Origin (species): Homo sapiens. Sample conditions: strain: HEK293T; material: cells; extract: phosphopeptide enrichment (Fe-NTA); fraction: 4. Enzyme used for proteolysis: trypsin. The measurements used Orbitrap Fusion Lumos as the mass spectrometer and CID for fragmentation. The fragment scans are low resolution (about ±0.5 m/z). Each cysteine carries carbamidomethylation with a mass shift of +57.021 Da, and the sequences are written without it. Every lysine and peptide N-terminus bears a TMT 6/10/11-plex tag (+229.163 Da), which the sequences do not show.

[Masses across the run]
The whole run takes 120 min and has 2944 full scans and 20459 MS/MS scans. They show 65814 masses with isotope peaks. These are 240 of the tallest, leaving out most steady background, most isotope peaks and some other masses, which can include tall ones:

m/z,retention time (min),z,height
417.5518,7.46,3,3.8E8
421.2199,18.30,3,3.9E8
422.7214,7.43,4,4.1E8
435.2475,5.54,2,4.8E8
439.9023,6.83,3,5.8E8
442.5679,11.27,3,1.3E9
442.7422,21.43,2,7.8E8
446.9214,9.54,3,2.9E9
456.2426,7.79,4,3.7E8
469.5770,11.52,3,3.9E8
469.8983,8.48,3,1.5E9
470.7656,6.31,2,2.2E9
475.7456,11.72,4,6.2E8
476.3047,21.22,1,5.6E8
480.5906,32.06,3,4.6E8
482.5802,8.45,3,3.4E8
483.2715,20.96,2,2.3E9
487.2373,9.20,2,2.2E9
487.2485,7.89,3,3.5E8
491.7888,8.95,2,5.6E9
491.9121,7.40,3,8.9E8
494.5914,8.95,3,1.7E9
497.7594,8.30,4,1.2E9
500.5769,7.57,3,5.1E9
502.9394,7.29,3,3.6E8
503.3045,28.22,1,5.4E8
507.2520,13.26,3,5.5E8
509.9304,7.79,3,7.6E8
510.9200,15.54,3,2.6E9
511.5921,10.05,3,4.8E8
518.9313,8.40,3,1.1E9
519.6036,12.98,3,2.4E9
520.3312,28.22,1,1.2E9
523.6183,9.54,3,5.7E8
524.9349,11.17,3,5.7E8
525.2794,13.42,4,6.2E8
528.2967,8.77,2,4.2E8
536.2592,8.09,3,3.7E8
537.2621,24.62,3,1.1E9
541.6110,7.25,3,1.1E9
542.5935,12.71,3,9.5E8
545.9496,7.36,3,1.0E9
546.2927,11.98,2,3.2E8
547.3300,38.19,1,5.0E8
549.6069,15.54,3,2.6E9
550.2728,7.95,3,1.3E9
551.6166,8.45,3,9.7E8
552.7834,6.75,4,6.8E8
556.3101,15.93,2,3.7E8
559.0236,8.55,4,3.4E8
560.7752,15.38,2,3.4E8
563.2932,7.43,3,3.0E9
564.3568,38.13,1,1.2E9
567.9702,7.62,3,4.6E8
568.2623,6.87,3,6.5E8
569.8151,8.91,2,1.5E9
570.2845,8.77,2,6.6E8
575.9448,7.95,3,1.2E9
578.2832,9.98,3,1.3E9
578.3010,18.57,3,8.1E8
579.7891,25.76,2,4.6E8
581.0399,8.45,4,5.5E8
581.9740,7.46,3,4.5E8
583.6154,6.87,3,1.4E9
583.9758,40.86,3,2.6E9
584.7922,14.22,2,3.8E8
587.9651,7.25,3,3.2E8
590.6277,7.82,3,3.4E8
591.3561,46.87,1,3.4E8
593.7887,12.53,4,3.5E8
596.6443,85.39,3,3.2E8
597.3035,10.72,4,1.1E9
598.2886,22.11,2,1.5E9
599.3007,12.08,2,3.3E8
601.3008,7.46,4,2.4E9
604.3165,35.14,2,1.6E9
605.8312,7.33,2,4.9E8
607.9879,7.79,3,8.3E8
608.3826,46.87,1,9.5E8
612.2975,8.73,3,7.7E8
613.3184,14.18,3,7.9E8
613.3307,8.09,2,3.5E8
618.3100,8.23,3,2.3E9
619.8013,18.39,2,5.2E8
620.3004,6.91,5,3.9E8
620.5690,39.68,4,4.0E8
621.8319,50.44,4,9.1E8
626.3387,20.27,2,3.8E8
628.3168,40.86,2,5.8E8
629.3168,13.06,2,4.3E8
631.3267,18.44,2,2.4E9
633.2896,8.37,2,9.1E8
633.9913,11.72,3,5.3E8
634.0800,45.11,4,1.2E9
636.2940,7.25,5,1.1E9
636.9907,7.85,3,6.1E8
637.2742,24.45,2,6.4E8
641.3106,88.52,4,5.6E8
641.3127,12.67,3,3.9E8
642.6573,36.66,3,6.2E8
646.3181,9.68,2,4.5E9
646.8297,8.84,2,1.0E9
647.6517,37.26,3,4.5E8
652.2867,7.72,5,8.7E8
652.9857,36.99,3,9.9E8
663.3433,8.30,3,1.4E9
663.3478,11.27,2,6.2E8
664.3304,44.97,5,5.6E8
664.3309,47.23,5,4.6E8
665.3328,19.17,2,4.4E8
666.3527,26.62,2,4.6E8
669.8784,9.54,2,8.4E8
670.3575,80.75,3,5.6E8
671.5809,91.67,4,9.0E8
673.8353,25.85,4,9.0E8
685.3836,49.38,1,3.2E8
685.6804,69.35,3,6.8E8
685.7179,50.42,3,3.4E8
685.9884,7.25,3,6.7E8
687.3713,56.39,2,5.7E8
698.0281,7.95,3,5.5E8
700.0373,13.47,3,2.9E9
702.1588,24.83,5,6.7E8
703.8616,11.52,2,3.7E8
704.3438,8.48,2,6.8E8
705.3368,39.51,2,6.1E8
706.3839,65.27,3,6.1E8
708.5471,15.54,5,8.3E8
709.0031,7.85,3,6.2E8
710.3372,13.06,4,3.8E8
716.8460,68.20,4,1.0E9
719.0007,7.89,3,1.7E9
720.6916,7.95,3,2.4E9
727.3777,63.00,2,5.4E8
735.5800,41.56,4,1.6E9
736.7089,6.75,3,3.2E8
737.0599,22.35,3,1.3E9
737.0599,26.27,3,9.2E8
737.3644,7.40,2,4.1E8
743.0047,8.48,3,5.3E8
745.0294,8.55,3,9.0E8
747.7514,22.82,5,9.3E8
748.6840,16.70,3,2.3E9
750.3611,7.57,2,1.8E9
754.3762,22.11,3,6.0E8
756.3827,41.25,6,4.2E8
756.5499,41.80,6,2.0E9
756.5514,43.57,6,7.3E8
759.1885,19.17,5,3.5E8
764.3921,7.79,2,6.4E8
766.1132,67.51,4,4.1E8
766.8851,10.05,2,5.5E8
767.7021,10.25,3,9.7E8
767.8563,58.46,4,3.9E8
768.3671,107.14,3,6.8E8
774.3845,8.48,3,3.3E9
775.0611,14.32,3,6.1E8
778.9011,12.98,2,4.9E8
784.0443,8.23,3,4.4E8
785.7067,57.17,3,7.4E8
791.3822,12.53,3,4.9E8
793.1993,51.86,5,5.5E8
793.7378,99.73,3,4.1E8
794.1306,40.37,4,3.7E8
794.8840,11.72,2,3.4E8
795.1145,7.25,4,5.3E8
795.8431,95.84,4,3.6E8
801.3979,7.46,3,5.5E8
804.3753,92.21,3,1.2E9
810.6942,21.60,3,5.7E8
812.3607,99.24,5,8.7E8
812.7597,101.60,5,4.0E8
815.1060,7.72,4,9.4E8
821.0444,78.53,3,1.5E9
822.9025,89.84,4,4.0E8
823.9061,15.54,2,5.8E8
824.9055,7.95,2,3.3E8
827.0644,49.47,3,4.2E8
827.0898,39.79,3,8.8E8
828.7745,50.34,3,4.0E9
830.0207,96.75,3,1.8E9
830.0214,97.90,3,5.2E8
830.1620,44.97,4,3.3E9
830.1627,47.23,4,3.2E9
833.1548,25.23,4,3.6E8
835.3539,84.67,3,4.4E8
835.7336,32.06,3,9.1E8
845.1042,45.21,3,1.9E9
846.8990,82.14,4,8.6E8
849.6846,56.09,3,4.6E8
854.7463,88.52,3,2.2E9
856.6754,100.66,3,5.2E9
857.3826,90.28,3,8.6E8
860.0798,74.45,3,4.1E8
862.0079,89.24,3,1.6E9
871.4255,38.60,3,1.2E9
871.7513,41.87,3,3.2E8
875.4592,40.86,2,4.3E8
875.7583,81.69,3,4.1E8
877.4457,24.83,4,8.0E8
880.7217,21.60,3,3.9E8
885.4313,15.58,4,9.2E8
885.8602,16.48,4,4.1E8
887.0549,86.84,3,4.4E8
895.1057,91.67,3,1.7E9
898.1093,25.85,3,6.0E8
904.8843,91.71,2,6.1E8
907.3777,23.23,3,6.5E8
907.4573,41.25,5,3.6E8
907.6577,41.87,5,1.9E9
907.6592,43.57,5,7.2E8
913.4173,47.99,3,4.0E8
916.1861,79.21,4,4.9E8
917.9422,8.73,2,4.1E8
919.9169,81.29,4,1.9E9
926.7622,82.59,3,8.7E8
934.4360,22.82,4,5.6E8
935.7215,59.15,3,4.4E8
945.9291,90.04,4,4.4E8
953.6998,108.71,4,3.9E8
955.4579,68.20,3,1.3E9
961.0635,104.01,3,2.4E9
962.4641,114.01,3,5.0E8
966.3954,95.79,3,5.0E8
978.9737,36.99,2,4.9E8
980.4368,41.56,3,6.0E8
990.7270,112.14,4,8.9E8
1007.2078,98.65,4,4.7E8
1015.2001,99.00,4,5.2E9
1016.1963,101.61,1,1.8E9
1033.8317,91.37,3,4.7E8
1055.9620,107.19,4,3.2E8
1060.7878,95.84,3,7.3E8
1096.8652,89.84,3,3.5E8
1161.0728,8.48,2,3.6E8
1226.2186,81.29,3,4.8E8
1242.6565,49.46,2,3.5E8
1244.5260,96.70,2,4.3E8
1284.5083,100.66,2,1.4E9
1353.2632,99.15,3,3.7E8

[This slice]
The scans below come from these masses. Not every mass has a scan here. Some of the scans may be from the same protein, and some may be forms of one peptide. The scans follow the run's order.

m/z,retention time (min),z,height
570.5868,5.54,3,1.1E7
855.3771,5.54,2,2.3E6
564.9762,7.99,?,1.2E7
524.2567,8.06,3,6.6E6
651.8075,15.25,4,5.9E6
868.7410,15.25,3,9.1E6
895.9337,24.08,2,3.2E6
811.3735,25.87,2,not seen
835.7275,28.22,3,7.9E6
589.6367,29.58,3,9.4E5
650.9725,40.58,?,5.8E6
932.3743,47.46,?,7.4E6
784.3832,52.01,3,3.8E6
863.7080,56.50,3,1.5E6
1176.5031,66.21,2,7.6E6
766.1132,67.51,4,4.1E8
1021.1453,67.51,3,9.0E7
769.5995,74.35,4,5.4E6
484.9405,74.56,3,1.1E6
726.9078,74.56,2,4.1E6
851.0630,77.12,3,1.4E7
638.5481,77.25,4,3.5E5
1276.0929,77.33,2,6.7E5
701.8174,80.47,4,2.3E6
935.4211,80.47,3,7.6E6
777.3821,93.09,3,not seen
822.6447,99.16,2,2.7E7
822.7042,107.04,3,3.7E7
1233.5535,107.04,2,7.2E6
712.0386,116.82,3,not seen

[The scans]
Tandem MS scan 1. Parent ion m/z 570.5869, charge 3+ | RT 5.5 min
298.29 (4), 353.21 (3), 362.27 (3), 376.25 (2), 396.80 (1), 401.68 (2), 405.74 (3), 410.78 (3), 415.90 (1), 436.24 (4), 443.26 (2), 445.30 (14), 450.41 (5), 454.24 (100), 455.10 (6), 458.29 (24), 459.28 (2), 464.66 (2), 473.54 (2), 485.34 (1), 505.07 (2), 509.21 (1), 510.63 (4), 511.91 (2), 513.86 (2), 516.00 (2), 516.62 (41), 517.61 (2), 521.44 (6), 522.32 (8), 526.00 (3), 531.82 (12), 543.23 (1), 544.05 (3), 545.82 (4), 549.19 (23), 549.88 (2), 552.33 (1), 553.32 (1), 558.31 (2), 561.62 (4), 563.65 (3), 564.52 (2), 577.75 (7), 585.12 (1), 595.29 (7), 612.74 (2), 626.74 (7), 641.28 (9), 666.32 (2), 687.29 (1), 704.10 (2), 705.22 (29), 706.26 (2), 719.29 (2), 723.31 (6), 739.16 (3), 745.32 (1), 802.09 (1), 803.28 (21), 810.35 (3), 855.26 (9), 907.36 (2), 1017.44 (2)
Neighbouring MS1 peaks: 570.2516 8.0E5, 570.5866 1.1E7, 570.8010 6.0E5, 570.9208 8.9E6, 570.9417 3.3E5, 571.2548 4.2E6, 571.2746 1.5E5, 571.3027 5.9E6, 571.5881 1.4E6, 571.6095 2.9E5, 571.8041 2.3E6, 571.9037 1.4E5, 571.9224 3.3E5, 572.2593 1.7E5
Suggested sequence: SGS(ph)M(ox)DPSGAHPSVR (98%)
Annotated peaks:
y7^2 362.27
y8^2 405.74
b3-H3PO4 443.26
b7-H3PO4^2 or y9-H2O^2 445.30
y9^2 454.24
y4 458.29
y4 iso1 459.28
b9-H2O^2 549.19
b9^2 558.31
b10-H3PO4^2 577.75
y5 595.29
b5-H3PO4 705.22
b5-H3PO4 iso1 706.26
y7 723.31
b5 803.28
y8 810.35
b9-H3PO4 1017.44

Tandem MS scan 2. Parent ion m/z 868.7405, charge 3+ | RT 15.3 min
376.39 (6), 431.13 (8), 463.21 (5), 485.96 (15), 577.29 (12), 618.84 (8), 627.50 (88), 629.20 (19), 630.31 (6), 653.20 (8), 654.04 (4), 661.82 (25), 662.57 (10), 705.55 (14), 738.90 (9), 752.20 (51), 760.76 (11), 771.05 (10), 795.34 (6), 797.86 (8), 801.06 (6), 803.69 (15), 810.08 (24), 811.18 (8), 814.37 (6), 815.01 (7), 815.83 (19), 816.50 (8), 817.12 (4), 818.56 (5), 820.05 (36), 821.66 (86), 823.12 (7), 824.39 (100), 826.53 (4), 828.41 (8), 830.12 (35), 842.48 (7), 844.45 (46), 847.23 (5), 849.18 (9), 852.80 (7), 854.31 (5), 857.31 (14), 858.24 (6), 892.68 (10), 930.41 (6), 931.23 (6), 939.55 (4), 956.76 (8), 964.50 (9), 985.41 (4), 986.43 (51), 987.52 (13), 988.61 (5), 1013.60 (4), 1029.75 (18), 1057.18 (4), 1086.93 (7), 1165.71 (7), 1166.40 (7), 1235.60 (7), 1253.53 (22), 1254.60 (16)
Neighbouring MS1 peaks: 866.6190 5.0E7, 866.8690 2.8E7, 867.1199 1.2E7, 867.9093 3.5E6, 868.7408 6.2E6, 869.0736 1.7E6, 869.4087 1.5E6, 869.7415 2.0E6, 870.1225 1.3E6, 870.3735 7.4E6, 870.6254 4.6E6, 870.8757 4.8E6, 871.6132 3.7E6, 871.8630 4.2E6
Suggested sequence: SNPTPMEPTS(ph)PGEHQQNSK (98%)
Annotated peaks:
b2 431.13
y2 463.21
y6^2 485.96
y3 577.29
y9^2 627.50
b4 629.20
b4 iso1 630.31
y10-H3PO4^2 661.82
y12^2 810.08
b6 857.31
b6 iso1 858.24
y15-H3PO4^2 939.55
b7 986.43
b7 iso1 987.52
y9-H2O 1235.60
y9 1253.53
y9 iso1 1254.60

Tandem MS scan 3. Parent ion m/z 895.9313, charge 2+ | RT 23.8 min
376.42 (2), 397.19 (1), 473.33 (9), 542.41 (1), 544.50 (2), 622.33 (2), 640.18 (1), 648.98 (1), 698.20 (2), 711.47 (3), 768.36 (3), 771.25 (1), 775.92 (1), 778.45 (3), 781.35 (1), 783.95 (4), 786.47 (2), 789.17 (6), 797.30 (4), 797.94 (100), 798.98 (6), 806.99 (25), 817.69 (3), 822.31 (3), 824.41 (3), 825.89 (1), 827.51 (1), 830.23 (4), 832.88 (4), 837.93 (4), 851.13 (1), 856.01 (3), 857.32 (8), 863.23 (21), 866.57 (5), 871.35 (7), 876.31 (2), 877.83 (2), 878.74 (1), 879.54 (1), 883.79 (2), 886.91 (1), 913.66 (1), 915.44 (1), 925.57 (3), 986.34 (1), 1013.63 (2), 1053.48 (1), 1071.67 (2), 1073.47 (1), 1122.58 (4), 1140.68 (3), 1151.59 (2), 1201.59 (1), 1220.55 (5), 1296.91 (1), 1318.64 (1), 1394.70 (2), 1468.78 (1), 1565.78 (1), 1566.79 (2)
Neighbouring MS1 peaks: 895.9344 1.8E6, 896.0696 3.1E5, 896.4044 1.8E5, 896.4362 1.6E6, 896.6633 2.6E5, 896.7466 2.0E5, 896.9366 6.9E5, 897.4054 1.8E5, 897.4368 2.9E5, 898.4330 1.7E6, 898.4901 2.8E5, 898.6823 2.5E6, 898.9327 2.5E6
Suggested sequence: S(ph)PQRFPES(ph)PK (90%)
Annotated peaks:
y2 473.33
y3-H3PO4 542.41
y5-H3PO4 768.36
b4 778.45
b5-H3PO4 827.51
y5 866.57
b5 925.57
y6 1013.63
y7-H3PO4 1071.67
b8-H3PO4 1220.55

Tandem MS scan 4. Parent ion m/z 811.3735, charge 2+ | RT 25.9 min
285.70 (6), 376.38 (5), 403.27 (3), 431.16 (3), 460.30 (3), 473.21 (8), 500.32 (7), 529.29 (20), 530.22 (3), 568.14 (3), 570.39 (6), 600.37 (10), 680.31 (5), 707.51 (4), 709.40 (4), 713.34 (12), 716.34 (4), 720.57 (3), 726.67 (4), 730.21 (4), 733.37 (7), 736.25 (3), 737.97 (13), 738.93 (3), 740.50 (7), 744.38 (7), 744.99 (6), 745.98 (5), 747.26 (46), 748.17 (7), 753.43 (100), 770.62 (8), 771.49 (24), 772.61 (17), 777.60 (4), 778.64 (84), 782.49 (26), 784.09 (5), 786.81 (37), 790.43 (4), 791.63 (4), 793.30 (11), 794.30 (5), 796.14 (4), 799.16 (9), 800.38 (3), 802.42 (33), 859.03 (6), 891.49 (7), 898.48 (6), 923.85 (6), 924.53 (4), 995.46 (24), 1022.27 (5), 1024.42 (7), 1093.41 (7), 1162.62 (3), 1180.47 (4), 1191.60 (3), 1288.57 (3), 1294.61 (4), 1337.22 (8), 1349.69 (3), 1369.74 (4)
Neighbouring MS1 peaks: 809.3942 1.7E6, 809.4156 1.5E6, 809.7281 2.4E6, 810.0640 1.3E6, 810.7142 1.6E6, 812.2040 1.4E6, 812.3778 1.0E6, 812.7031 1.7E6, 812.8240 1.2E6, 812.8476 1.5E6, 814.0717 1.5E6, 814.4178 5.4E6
Suggested sequence: NSS(ph)SEQLFSSAR (75%); or NS(ph)SSEQLFSSAR (5%)
Annotated peaks (top candidate):
b2 431.16
b3-H3PO4 500.32
a3 570.39
y6 680.31
b5-H3PO4 716.34
y7-H2O 790.43
precursor-H2O^2 802.42
y9 1024.42
y10-H3PO4 1093.41
y11-H3PO4 1180.47
b11-H3PO4 1349.69

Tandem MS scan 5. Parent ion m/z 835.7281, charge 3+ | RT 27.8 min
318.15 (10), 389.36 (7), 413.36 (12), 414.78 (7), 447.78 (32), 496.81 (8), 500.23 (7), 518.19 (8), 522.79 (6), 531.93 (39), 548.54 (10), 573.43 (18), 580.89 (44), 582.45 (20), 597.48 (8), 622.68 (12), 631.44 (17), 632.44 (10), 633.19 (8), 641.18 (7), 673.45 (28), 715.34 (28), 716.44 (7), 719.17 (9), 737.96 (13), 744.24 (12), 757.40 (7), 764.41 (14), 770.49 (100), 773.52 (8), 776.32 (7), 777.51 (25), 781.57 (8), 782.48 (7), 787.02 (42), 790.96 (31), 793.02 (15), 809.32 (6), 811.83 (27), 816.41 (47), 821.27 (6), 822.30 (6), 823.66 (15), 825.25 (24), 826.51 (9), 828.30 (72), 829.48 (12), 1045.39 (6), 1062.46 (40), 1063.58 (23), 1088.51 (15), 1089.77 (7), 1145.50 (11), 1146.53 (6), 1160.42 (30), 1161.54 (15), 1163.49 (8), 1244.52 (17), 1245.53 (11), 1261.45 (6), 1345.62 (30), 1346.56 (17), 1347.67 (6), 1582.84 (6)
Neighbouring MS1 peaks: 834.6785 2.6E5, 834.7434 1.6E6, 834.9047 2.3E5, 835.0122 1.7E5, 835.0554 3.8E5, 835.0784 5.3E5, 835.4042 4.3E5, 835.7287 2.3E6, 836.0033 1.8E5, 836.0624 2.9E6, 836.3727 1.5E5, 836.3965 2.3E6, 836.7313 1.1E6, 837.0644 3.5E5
Suggested sequence: DQQNLPYGVTPAS(ph)PSGHSQGR (95%)
Annotated peaks:
y8^2 413.36
y9-H3PO4^2 447.78
y9^2 496.81
y11-H3PO4^2 or y10^2 531.93
b8^2 or a3 573.43
y11^2 580.89
y12-H3PO4^2 582.45
y12^2 631.44
y6 641.18
b10^2 673.45
b4 715.34
b4 iso1 716.44
b12^2 757.40
y15^2 790.96
y8 825.25
b5 828.30
b5 iso1 829.48
y10-H2O 1045.39
y11-H3PO4 1062.46
y11-H3PO4 iso1 1063.58
b7 1088.51
b8 1145.50
b8 iso1 1146.53
y11 1160.42
y11 iso1 1161.54
y12-H3PO4 1163.49
b9 1244.52
b9 iso1 1245.53
y12 1261.45
b10 1345.62
b10 iso1 1346.56
b13-H3PO4 1582.84

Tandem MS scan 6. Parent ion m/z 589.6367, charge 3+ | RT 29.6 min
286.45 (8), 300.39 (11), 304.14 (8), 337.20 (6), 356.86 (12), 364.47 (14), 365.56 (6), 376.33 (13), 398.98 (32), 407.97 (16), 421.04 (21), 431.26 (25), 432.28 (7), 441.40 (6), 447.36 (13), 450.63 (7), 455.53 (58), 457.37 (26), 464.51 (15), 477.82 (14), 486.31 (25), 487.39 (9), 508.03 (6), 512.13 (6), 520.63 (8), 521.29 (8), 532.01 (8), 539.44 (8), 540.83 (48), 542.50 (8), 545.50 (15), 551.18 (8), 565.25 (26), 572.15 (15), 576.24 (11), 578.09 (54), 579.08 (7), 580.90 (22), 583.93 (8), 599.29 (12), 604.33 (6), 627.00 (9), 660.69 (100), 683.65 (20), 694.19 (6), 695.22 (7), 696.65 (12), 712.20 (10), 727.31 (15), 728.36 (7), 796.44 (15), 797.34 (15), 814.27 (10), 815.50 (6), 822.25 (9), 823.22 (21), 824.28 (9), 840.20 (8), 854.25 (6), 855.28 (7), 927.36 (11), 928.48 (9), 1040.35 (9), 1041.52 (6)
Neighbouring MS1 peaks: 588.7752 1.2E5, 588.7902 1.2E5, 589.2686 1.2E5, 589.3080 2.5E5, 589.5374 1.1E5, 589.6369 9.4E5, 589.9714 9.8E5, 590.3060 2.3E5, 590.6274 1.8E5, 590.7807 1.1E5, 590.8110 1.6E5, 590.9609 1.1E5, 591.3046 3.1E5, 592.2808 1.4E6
Suggested sequence: QQIQSIQQS(ph)IER (99%)
Annotated peaks:
y2 304.14
y5^2 356.86
y6^2 421.04
b6-H2O^2 455.53
b6^2 464.51
b2 or y4-H3PO4 486.31
y8^2 520.63
b3 599.29
b9-H3PO4^2 627.00
b10-H3PO4^2 683.65
y5-H2O 694.19
y5-NH3 695.22
y5 712.20
b4 727.31
b4 iso1 728.36
b5-H2O 796.44
b5 814.27
y6 840.20
b6 927.36
y8 1040.35
y8 iso1 1041.52

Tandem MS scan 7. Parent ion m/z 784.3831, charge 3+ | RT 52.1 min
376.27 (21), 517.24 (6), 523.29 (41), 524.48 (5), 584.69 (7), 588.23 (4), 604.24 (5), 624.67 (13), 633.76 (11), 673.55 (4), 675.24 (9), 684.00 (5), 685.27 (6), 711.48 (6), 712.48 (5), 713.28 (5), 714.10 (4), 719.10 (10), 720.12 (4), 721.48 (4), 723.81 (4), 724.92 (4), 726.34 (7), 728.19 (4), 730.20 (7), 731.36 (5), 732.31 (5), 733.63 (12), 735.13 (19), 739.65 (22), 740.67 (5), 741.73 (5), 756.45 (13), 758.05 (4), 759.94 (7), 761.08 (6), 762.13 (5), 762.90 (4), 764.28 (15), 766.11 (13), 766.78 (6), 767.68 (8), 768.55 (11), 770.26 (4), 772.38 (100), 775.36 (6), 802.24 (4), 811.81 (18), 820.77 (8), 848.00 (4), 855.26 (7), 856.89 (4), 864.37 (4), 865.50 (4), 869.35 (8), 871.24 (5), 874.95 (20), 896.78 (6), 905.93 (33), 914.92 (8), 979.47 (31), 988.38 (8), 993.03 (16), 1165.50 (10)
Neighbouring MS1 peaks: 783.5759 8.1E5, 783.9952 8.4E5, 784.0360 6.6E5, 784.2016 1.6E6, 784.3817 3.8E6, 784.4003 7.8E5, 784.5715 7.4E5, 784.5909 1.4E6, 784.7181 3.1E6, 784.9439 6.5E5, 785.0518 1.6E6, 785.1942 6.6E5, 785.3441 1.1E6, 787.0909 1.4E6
Suggested sequence: SAESPTS(ph)PVTSETGSTFK (75%); or SAESPTSPVTS(ph)ETGSTFK (15%)
Annotated peaks (top candidate):
y1 376.27
b3 517.24
y2 523.29
y2 iso1 524.48
b4 604.24
b10-H2O^2 or y3 624.67
b10^2 633.76
y4 711.48
y12-H3PO4^2 726.34
y5 768.55
y12^2 775.36
b14-H2O^2 811.81
b15^2 864.37
y6 869.35
b16-H2O^2 905.93
b16^2 914.92
b17-H2O^2 979.47
b17^2 988.38
b9 1165.50

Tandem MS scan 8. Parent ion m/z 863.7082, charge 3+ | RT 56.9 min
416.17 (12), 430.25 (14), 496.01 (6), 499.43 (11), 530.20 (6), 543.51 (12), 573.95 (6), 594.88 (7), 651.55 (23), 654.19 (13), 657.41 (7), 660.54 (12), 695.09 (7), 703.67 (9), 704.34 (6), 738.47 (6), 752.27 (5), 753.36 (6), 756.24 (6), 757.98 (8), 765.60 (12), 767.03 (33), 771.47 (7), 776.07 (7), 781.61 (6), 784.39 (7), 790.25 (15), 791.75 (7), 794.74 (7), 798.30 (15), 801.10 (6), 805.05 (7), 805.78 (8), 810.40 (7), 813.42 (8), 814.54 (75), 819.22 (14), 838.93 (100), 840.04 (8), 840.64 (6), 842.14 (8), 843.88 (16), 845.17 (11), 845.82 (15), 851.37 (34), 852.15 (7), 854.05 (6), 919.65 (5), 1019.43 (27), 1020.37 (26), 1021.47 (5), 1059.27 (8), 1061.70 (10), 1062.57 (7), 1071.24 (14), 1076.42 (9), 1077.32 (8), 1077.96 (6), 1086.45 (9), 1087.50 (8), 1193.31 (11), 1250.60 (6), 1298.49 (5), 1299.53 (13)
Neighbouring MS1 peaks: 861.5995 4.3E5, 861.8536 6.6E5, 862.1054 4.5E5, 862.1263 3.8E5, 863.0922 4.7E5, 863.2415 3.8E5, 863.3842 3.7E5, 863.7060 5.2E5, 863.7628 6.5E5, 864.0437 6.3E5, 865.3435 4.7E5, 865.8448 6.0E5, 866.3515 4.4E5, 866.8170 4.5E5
Suggested sequence: QQSVPAASSYDS(ph)PMPPSMEDR (40%); or QQS(ph)VPAASSYDSPMPPSMEDR (25%); or QQSVPAASSY(ph)DSPMPPSMEDR (10%); or QQSVPAAS(ph)SYDSPMPPSMEDR (10%)
Annotated peaks (top candidate):
y7^2 416.17
y9^2 530.20
b13-H3PO4^2 765.60
y7-H2O 813.42
b13^2 814.54
b6 840.64
b18^2 1086.45

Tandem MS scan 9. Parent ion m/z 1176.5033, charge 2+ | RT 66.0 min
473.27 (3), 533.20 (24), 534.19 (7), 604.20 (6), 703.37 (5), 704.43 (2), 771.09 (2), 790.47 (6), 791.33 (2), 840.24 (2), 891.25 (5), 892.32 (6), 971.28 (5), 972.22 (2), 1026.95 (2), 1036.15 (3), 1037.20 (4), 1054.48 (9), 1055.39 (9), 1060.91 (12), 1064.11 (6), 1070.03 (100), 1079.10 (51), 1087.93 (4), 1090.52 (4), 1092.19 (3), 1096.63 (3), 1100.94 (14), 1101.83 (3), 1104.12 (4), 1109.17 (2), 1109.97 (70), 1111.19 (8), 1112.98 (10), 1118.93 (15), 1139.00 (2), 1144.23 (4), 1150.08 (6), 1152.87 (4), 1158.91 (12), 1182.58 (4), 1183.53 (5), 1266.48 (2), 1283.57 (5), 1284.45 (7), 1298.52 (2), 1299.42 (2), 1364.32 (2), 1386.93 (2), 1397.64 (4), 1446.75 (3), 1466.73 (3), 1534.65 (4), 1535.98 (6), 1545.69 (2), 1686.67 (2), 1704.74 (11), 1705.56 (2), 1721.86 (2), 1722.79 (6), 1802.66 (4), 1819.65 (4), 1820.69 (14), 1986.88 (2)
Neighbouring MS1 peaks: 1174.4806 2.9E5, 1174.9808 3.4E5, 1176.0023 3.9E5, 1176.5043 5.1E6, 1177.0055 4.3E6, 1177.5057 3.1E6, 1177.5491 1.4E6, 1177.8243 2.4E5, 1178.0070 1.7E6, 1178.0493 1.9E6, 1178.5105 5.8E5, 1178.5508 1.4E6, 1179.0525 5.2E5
Suggested sequence: S(ph)SSMS(ph)SLTGAYTSGIPSSSR (25%); or SSS(ph)MS(ph)SLTGAYTSGIPSSSR (25%); or SS(ph)SMS(ph)SLTGAYTSGIPSSSR (20%); or SSS(ph)MSS(ph)LTGAYTSGIPSSSR (5%)
Annotated peaks (top candidate):
b3-H3PO4 473.27
y5 533.20
y5 iso1 534.19
b4-H3PO4 604.20
y7 703.37
y7 iso1 704.43
b5-H3PO4 771.09
y8 790.47
y8 iso1 791.33
b7-H3PO4 971.28
b7-H3PO4 iso1 972.22
y10 1054.48
y12 1182.58
y13-NH3 1266.48
y13 1283.57
b10 1298.52
b10 iso1 1299.42
y15-NH3 1466.73
a12 1534.65
b15-H3PO4 1721.86
b15 1819.65

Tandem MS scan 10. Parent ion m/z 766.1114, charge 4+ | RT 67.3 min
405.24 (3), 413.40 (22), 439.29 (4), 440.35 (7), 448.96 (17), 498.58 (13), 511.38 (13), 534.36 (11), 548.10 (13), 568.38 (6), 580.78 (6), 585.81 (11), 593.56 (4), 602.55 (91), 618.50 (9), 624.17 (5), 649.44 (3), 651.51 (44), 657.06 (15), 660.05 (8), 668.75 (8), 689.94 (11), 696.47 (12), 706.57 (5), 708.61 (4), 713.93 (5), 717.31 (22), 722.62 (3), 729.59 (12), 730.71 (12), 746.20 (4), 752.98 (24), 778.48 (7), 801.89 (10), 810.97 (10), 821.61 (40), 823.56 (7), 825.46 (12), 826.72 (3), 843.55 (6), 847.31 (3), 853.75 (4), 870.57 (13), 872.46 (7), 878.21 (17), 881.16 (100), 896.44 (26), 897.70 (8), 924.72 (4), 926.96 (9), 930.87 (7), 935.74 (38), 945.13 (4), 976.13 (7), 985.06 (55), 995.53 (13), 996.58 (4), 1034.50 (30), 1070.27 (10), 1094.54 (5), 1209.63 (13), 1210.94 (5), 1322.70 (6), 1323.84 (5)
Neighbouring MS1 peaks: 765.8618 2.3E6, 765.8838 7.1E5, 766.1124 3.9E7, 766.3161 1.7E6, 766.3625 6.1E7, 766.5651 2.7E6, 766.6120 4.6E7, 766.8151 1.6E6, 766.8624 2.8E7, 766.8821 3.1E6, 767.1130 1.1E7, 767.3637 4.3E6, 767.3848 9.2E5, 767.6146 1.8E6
Suggested sequence: PLAGQEAVVDLHADDSRIS(ph)EDETER (90%); or PLAGQEAVVDLHADDS(ph)RISEDETER (10%)
Annotated peaks (top candidate):
y3 405.24
b6^2 413.40
b2 440.35
b7^2 448.96
b3 or y12^3 511.38
y4 534.36
b4 568.38
y10-H3PO4^2 602.55
y15^3 618.50
y10^2 651.51
y11-H3PO4^2 660.05
b17^3 668.75
y17^3 or y18-H3PO4^3 689.94
b5 696.47
y13-H3PO4^2 752.98
y13^2 801.89
y14-H3PO4^2 821.61
b14^2 823.56
b6 825.46
y7-H3PO4 847.31
y14^2 870.57
b15^2 881.16
b7 896.44
y15^2 926.96
y16-H3PO4^2 935.74
b8 995.53
b8 iso1 996.58
y19-H3PO4^2 1070.27
b9 1094.54
b10 1209.63
b11 1322.70
b11 iso1 1323.84

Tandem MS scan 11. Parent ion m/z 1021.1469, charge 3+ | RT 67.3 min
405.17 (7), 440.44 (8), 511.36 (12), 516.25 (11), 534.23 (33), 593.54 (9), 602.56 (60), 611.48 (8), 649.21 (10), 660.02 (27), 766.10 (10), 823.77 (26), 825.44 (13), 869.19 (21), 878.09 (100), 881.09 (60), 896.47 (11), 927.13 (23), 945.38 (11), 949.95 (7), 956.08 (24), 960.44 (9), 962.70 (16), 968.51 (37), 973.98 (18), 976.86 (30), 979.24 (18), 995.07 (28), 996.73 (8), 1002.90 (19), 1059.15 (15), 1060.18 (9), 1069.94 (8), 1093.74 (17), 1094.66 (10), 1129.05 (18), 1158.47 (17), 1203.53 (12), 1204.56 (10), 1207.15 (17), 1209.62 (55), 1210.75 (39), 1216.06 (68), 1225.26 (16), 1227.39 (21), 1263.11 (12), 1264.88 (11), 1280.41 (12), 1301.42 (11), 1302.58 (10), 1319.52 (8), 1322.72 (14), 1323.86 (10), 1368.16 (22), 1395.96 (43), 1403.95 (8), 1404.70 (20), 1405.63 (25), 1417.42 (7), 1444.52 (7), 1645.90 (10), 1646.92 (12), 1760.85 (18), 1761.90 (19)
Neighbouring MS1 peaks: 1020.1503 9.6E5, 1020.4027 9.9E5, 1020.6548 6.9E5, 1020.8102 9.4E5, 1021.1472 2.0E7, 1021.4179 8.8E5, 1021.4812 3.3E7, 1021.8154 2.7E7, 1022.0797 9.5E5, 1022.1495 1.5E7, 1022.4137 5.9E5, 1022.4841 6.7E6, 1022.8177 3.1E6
The same neutral mass as scan 10, in a different charge state and at about the same time. Recurring here: that scan's b7, b10, b11, b14^2, b15^2, y3, y4 and y15^2.
Suggested sequence: PLAGQEAVVDLHADDSRIS(ph)EDETER (95%)
Annotated peaks:
y3 405.17
b2 440.44
b3 511.36
y4-H2O 516.25
y4 534.23
y10-H3PO4^2 602.56
y5 649.21
y11-H3PO4^2 660.02
b13^2 or y12^2 766.10
b14^2 823.77
b6 825.44
y15-H3PO4^2 878.09
b15^2 881.09
b7 896.47
y15^2 927.13
y7 945.38
y8-H3PO4 960.44
b17^2 1002.90
b18^2 1059.15
y19-H3PO4^2 1069.94
b19-H3PO4^2 1093.74
y10-H3PO4 1203.53
y10-H3PO4 iso1 1204.56
b20^2 1207.15
b10 1209.62
b10 iso1 1210.75
b21-H3PO4^2 1216.06
b21^2 1264.88
b22-H3PO4^2 1280.41
y10 1301.42
y10 iso1 1302.58
b11 1322.72
b11 iso1 1323.86
y24^2 1368.16
b24^2 1444.52
b14 1645.90
b14 iso1 1646.92
b15 1760.85
b15 iso1 1761.90

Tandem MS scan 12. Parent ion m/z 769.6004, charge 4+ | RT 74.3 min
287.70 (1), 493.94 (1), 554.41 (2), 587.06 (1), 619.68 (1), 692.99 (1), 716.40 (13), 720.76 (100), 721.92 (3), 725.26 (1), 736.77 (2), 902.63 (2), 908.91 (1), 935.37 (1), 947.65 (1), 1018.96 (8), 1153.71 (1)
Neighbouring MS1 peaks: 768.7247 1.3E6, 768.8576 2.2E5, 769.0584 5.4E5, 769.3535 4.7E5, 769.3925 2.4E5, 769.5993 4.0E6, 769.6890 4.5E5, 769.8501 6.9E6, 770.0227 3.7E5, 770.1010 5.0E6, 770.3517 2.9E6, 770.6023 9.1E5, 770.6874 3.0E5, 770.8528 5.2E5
Suggested sequence: NQFLENEDTKFS(ph)LS(ph)DDQRDR (40%); or NQFLENEDT(ph)KFSLS(ph)DDQRDR (15%)
Annotated peaks (top candidate): nothing assigned

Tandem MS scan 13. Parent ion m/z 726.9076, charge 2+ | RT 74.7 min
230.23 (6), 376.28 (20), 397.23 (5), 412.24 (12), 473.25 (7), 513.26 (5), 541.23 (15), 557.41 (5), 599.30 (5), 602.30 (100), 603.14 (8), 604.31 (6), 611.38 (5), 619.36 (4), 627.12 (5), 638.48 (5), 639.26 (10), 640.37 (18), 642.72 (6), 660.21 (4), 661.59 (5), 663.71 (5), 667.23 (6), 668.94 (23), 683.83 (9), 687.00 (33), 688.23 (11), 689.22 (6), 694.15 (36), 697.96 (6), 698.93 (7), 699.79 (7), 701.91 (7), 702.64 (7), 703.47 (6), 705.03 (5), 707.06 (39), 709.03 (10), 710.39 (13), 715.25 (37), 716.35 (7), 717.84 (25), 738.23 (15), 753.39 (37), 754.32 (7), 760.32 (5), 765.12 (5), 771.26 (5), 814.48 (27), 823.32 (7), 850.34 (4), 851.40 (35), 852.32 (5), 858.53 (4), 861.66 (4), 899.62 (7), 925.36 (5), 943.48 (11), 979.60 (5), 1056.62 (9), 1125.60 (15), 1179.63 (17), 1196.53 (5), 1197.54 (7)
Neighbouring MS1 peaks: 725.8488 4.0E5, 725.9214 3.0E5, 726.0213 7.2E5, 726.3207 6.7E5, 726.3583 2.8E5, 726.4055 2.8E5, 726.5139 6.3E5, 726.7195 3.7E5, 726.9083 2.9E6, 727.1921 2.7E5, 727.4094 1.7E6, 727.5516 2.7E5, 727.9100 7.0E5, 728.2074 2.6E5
Suggested sequence: S(ph)LEVIPEK (99%)
Annotated peaks:
y1 376.28
b1 397.23
b2-H3PO4 412.24
b3-H3PO4 541.23
y3 602.30
y3 iso1 603.14
a3 611.38
b3 639.26
b4-H3PO4 640.37
a4 710.39
y4 715.25
y4 iso1 716.35
precursor-H2O^2 717.84
b4 738.23
b5-H3PO4 753.39
b5-H3PO4 iso1 754.32
y5 814.48
b6-H3PO4 850.34
b5 851.40
b5 iso1 852.32
y6 943.48
b7-H3PO4 979.60
y7 1056.62

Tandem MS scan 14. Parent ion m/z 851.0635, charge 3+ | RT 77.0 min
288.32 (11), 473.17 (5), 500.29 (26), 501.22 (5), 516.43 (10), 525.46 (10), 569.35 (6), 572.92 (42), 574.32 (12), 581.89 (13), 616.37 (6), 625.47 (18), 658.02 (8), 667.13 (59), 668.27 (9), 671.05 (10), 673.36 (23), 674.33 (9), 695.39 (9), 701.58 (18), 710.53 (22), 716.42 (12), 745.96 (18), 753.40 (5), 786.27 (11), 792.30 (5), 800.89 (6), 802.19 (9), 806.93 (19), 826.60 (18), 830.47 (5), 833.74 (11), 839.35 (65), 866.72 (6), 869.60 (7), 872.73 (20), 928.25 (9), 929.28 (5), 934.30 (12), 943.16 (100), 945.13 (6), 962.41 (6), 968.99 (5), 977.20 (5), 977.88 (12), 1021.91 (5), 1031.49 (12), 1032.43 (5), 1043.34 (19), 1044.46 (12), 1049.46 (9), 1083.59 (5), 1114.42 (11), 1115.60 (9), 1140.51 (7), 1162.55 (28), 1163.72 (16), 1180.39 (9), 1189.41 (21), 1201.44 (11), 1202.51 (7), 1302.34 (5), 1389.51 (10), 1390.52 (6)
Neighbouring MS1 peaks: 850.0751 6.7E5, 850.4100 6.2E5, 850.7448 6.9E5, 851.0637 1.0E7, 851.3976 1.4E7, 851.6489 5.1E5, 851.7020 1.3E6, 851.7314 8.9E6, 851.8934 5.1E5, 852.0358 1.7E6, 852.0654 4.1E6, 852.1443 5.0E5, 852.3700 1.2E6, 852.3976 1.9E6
Suggested sequence: SASVVSSDSISTSADNFS(ph)PDLR (99%)
Annotated peaks:
y8-H3PO4^2 473.17
y4 500.29
y4 iso1 501.22
y5-H3PO4 569.35
b4 574.32
b10^2 581.89
b11-H2O^2 616.37
b11^2 625.47
y5 667.13
y5 iso1 668.27
b5 673.36
b5 iso1 674.33
y12^2 695.39
b13-H2O^2 710.53
y6-H3PO4 716.42
b14-H2O^2 745.96
y14-H2O^2 786.27
y7-H3PO4 830.47
b16^2 869.60
y7 928.25
y7 iso1 929.28
b17^2 943.16
b8 962.41
b18-H3PO4^2 977.88
b9-H2O 1031.49
b9-H2O iso1 1032.43
y8 1043.34
y8 iso1 1044.46
b9 1049.46
b20-H3PO4^2 1083.59
y9 1114.42
y9 iso1 1115.60
b21-H3PO4^2 1140.51
b10 1162.55
b10 iso1 1163.72
b21^2 1189.41
y10 1201.44
y10 iso1 1202.51
y12 1389.51
y12 iso1 1390.52

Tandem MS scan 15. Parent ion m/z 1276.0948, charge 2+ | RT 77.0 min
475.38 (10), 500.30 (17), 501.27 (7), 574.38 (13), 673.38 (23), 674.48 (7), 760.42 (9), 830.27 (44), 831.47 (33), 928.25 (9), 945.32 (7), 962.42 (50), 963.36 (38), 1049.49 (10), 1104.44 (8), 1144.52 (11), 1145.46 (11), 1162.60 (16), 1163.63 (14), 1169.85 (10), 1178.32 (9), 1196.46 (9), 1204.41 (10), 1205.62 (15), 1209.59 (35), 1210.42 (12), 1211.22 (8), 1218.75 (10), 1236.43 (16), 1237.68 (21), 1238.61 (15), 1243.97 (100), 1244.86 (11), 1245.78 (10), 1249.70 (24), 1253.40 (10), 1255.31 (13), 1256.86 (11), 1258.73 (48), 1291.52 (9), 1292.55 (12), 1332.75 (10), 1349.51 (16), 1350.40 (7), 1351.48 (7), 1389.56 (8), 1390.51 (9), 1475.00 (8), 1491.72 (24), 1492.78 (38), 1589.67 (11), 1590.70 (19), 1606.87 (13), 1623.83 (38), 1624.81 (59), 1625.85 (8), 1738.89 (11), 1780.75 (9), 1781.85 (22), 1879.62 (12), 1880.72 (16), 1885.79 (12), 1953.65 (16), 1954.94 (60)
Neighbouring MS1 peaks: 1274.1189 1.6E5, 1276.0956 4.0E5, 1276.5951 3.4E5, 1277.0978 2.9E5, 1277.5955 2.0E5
Same neutral mass as scan 14, at another charge and at about the same time. Shared peaks include scan 14's b4, b5, b8, b9, b10, y4, y7 and y12.
Suggested sequence: SASVVSSDSISTSADNFS(ph)PDLR (90%)
Annotated peaks:
b3 475.38
y4 500.30
y4 iso1 501.27
b4 574.38
b5 673.38
b5 iso1 674.48
b6 760.42
y7-H3PO4 830.27
y7 928.25
y8-H3PO4 945.32
b8 962.42
b8 iso1 963.36
b9 1049.49
b10-H2O 1144.52
b10 1162.60
b10 iso1 1163.63
y11-H3PO4 1204.41
b11 1249.70
y12-H3PO4 1291.52
b12-H2O 1332.75
y12 1389.56
y12 iso1 1390.51
y14-H3PO4 1491.72
y14 1589.67
y15-H3PO4 1606.87
b15 1623.83
y17-H3PO4 1780.75

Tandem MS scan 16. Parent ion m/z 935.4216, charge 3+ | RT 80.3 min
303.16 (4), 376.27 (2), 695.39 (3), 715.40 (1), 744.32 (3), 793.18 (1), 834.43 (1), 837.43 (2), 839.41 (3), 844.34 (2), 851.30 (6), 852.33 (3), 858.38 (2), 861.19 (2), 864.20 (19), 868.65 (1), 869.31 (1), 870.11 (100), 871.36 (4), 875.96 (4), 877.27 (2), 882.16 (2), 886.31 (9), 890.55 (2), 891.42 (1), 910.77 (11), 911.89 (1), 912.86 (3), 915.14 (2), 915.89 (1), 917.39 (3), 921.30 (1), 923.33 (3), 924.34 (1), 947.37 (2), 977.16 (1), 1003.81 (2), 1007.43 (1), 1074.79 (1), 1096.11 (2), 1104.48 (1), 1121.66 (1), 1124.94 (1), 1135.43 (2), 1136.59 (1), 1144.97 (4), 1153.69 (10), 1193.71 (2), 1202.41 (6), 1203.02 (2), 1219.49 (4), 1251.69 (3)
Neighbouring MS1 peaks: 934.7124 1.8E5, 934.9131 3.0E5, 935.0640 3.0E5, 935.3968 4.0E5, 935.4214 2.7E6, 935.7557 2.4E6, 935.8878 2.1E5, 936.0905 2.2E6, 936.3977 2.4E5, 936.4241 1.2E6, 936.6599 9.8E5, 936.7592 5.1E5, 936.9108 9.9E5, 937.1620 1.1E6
Suggested sequence: NQFLENEDTKFS(ph)LS(ph)DDQR (95%)
Annotated peaks:
y2 303.16
y10-H3PO4^2 744.32
b10^2 839.41
y11^2 851.30
b11^2 912.86
y13-H3PO4^2 923.33
b13-H3PO4^2 1003.81
b15-H3PO4^2 1144.97
b16-H3PO4^2 1203.02
b8 1219.49
b16^2 1251.69

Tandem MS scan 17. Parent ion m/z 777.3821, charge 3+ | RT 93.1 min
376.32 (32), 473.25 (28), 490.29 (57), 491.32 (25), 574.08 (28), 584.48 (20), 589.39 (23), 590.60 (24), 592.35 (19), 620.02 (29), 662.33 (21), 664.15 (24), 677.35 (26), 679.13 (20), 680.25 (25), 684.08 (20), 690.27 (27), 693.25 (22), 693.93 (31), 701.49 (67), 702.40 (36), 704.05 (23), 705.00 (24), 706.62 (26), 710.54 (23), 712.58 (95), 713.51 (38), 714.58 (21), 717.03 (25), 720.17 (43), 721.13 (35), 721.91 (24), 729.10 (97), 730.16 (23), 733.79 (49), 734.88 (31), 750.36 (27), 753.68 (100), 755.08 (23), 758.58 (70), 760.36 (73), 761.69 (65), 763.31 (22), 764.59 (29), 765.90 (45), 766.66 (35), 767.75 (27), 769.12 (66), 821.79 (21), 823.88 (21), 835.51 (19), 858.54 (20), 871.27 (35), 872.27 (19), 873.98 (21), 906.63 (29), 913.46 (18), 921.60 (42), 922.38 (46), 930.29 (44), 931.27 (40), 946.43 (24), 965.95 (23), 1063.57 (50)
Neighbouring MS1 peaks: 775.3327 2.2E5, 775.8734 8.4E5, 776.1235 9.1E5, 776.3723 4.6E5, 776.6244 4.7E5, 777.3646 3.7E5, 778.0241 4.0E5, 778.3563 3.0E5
Suggested sequence: unassigned

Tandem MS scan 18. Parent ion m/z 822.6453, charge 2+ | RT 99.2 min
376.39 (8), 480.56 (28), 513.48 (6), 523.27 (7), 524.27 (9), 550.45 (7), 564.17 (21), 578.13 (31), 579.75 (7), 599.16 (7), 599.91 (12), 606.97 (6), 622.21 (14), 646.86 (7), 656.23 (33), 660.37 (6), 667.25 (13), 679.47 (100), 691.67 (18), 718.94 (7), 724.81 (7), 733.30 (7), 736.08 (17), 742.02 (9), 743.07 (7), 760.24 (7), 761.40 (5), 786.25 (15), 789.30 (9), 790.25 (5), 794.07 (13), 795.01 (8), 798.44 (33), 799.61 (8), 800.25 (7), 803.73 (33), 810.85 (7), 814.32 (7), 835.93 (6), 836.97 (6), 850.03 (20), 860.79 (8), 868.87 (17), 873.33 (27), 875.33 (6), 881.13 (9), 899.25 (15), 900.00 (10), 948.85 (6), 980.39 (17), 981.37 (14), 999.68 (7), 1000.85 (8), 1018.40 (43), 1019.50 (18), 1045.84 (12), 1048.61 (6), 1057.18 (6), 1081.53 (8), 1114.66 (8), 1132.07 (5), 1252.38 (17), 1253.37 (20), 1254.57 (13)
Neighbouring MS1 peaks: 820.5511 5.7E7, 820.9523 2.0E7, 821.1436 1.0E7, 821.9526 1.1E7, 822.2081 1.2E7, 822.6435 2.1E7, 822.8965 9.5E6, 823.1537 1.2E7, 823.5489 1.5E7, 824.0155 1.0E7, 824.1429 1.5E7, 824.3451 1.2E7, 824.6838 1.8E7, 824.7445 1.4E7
Suggested sequence: unidentified

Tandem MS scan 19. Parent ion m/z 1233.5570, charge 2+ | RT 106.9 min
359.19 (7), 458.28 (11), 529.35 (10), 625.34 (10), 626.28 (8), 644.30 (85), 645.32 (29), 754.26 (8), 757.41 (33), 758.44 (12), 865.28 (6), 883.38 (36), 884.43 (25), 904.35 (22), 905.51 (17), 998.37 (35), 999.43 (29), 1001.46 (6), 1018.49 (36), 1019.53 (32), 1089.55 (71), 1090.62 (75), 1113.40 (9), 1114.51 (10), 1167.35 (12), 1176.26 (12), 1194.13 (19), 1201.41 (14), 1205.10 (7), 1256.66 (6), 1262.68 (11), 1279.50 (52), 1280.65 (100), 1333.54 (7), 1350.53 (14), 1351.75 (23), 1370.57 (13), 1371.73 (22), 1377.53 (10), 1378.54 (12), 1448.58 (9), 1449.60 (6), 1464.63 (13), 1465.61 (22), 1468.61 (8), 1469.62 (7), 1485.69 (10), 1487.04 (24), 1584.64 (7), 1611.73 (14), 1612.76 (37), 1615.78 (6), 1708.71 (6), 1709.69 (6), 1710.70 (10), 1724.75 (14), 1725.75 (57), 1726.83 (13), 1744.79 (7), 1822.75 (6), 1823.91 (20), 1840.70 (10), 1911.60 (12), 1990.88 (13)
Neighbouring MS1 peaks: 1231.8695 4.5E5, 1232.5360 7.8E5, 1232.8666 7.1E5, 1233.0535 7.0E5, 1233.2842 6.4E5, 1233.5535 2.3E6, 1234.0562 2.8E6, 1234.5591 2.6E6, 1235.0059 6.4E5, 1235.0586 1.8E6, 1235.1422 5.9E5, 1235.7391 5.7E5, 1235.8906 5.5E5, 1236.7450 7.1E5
Suggested sequence: EVADIFNAPS(ph)DDEEFVGFR (99%)
Annotated peaks:
b1 359.19
b2 458.28
b3 529.35
y5 625.34
b4 644.30
b4 iso1 645.32
y6 754.26
b5 757.41
b5 iso1 758.44
y7-H2O 865.28
y7 883.38
y7 iso1 884.43
b6 904.35
y8 998.37
b7-NH3 1001.46
b7 1018.49
b8 1089.55
y9 1113.40
y11-H3PO4 1279.50
y10 1280.65
y12-H3PO4 1350.53
b11-H3PO4 1370.57
y11 1377.53
y12 1448.58
y12 iso1 1449.60
y13-H3PO4 1464.63
b11 1468.61
b11 iso1 1469.62
b12-H3PO4 1485.69
y14-H3PO4 1611.73
y15-H3PO4 1724.75
y15 1822.75
y17-H2O 1990.88

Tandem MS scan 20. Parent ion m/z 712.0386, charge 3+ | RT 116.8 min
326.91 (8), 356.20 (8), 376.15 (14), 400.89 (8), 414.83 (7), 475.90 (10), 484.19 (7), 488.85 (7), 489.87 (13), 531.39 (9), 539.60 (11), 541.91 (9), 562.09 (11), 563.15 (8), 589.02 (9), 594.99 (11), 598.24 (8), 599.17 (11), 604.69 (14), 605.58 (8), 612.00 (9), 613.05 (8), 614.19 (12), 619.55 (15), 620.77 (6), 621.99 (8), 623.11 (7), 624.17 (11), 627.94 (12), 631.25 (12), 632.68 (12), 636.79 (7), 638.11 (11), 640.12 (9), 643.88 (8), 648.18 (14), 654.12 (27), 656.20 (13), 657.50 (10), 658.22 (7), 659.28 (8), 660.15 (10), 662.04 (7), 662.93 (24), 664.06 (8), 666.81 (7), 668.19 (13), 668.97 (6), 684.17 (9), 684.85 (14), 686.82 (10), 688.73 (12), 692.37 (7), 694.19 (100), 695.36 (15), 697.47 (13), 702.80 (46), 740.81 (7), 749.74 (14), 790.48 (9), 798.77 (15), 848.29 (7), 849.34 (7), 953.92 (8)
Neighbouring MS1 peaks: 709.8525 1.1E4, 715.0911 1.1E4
Suggested sequence: no peptide assigned

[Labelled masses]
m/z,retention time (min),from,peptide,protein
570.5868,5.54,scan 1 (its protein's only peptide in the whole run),SGS(ph)M(ox)DPSGAHPSVR,KHDRBS1 (rests on one peptide)
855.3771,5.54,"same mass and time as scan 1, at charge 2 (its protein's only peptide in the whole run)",SGS(ph)M(ox)DPSGAHPSVR,KHDRBS1 (rests on one peptide)
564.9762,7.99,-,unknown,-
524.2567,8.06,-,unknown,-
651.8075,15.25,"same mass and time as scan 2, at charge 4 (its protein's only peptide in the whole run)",SNPTPMEPTS(ph)PGEHQQNSK,FAM193A (rests on one peptide)
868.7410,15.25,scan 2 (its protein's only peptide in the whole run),SNPTPMEPTS(ph)PGEHQQNSK,FAM193A (rests on one peptide)
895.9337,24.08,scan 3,S(ph)PQRFPES(ph)PK,ANKRD11
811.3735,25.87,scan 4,NSS(ph)SEQLFSSAR (site uncertain),CDCA7L
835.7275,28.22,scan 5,DQQNLPYGVTPAS(ph)PSGHSQGR,MARK2
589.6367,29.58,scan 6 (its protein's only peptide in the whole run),QQIQSIQQS(ph)IER,SNU13 (rests on one peptide)
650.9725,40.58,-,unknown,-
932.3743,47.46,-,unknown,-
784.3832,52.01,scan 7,SAESPTS(ph)PVTSETGSTFK (site uncertain),AKAP12
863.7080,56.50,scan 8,QQSVPAASSYDS(ph)PMPPSMEDR (only a guess),"ANKRD11, if the peptide is right"
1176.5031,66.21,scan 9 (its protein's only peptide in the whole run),S(ph)SSMS(ph)SLTGAYTSGIPSSSR (only a guess),"POM121C, if the peptide is right (rests on one peptide)"
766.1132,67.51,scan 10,PLAGQEAVVDLHADDSRIS(ph)EDETER (site uncertain),ACIN1
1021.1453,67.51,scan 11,PLAGQEAVVDLHADDSRIS(ph)EDETER,ACIN1
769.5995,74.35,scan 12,NQFLENEDTKFS(ph)LS(ph)DDQRDR (only a guess),"ANKRD11, if the peptide is right"
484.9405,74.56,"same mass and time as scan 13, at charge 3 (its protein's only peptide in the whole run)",S(ph)LEVIPEK,PLCL2 (rests on one peptide)
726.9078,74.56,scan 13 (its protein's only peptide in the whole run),S(ph)LEVIPEK,PLCL2 (rests on one peptide)
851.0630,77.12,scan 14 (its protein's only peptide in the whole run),SASVVSSDSISTSADNFS(ph)PDLR,MTMR2 (rests on one peptide)
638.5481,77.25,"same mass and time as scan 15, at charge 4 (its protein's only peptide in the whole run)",SASVVSSDSISTSADNFS(ph)PDLR,MTMR2 (rests on one peptide)
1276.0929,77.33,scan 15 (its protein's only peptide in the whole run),SASVVSSDSISTSADNFS(ph)PDLR,MTMR2 (rests on one peptide)
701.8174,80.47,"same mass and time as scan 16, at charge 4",NQFLENEDTKFS(ph)LS(ph)DDQR,ANKRD11
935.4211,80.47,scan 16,NQFLENEDTKFS(ph)LS(ph)DDQR,ANKRD11
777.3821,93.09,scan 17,unknown,-
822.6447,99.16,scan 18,unknown,-
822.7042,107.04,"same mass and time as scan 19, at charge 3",EVADIFNAPS(ph)DDEEFVGFR,CDCA7L
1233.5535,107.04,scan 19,EVADIFNAPS(ph)DDEEFVGFR,CDCA7L
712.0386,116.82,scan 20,unknown,-

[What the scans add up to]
- Scans 3 and 16: 2 peptides of Ankyrin repeat domain-containing protein 11 (ANKRD11, Q6UB99). These scans cover residues 821-838 and 1983-1992 of its 2663 residues. Scans 8 and 12 may belong here too.
- Scans 4 and 19: 2 peptides of Cell division cycle-associated 7-like protein (CDCA7L, Q96GN5). These scans cover residues 12-30 and 160-171 of its 454 residues.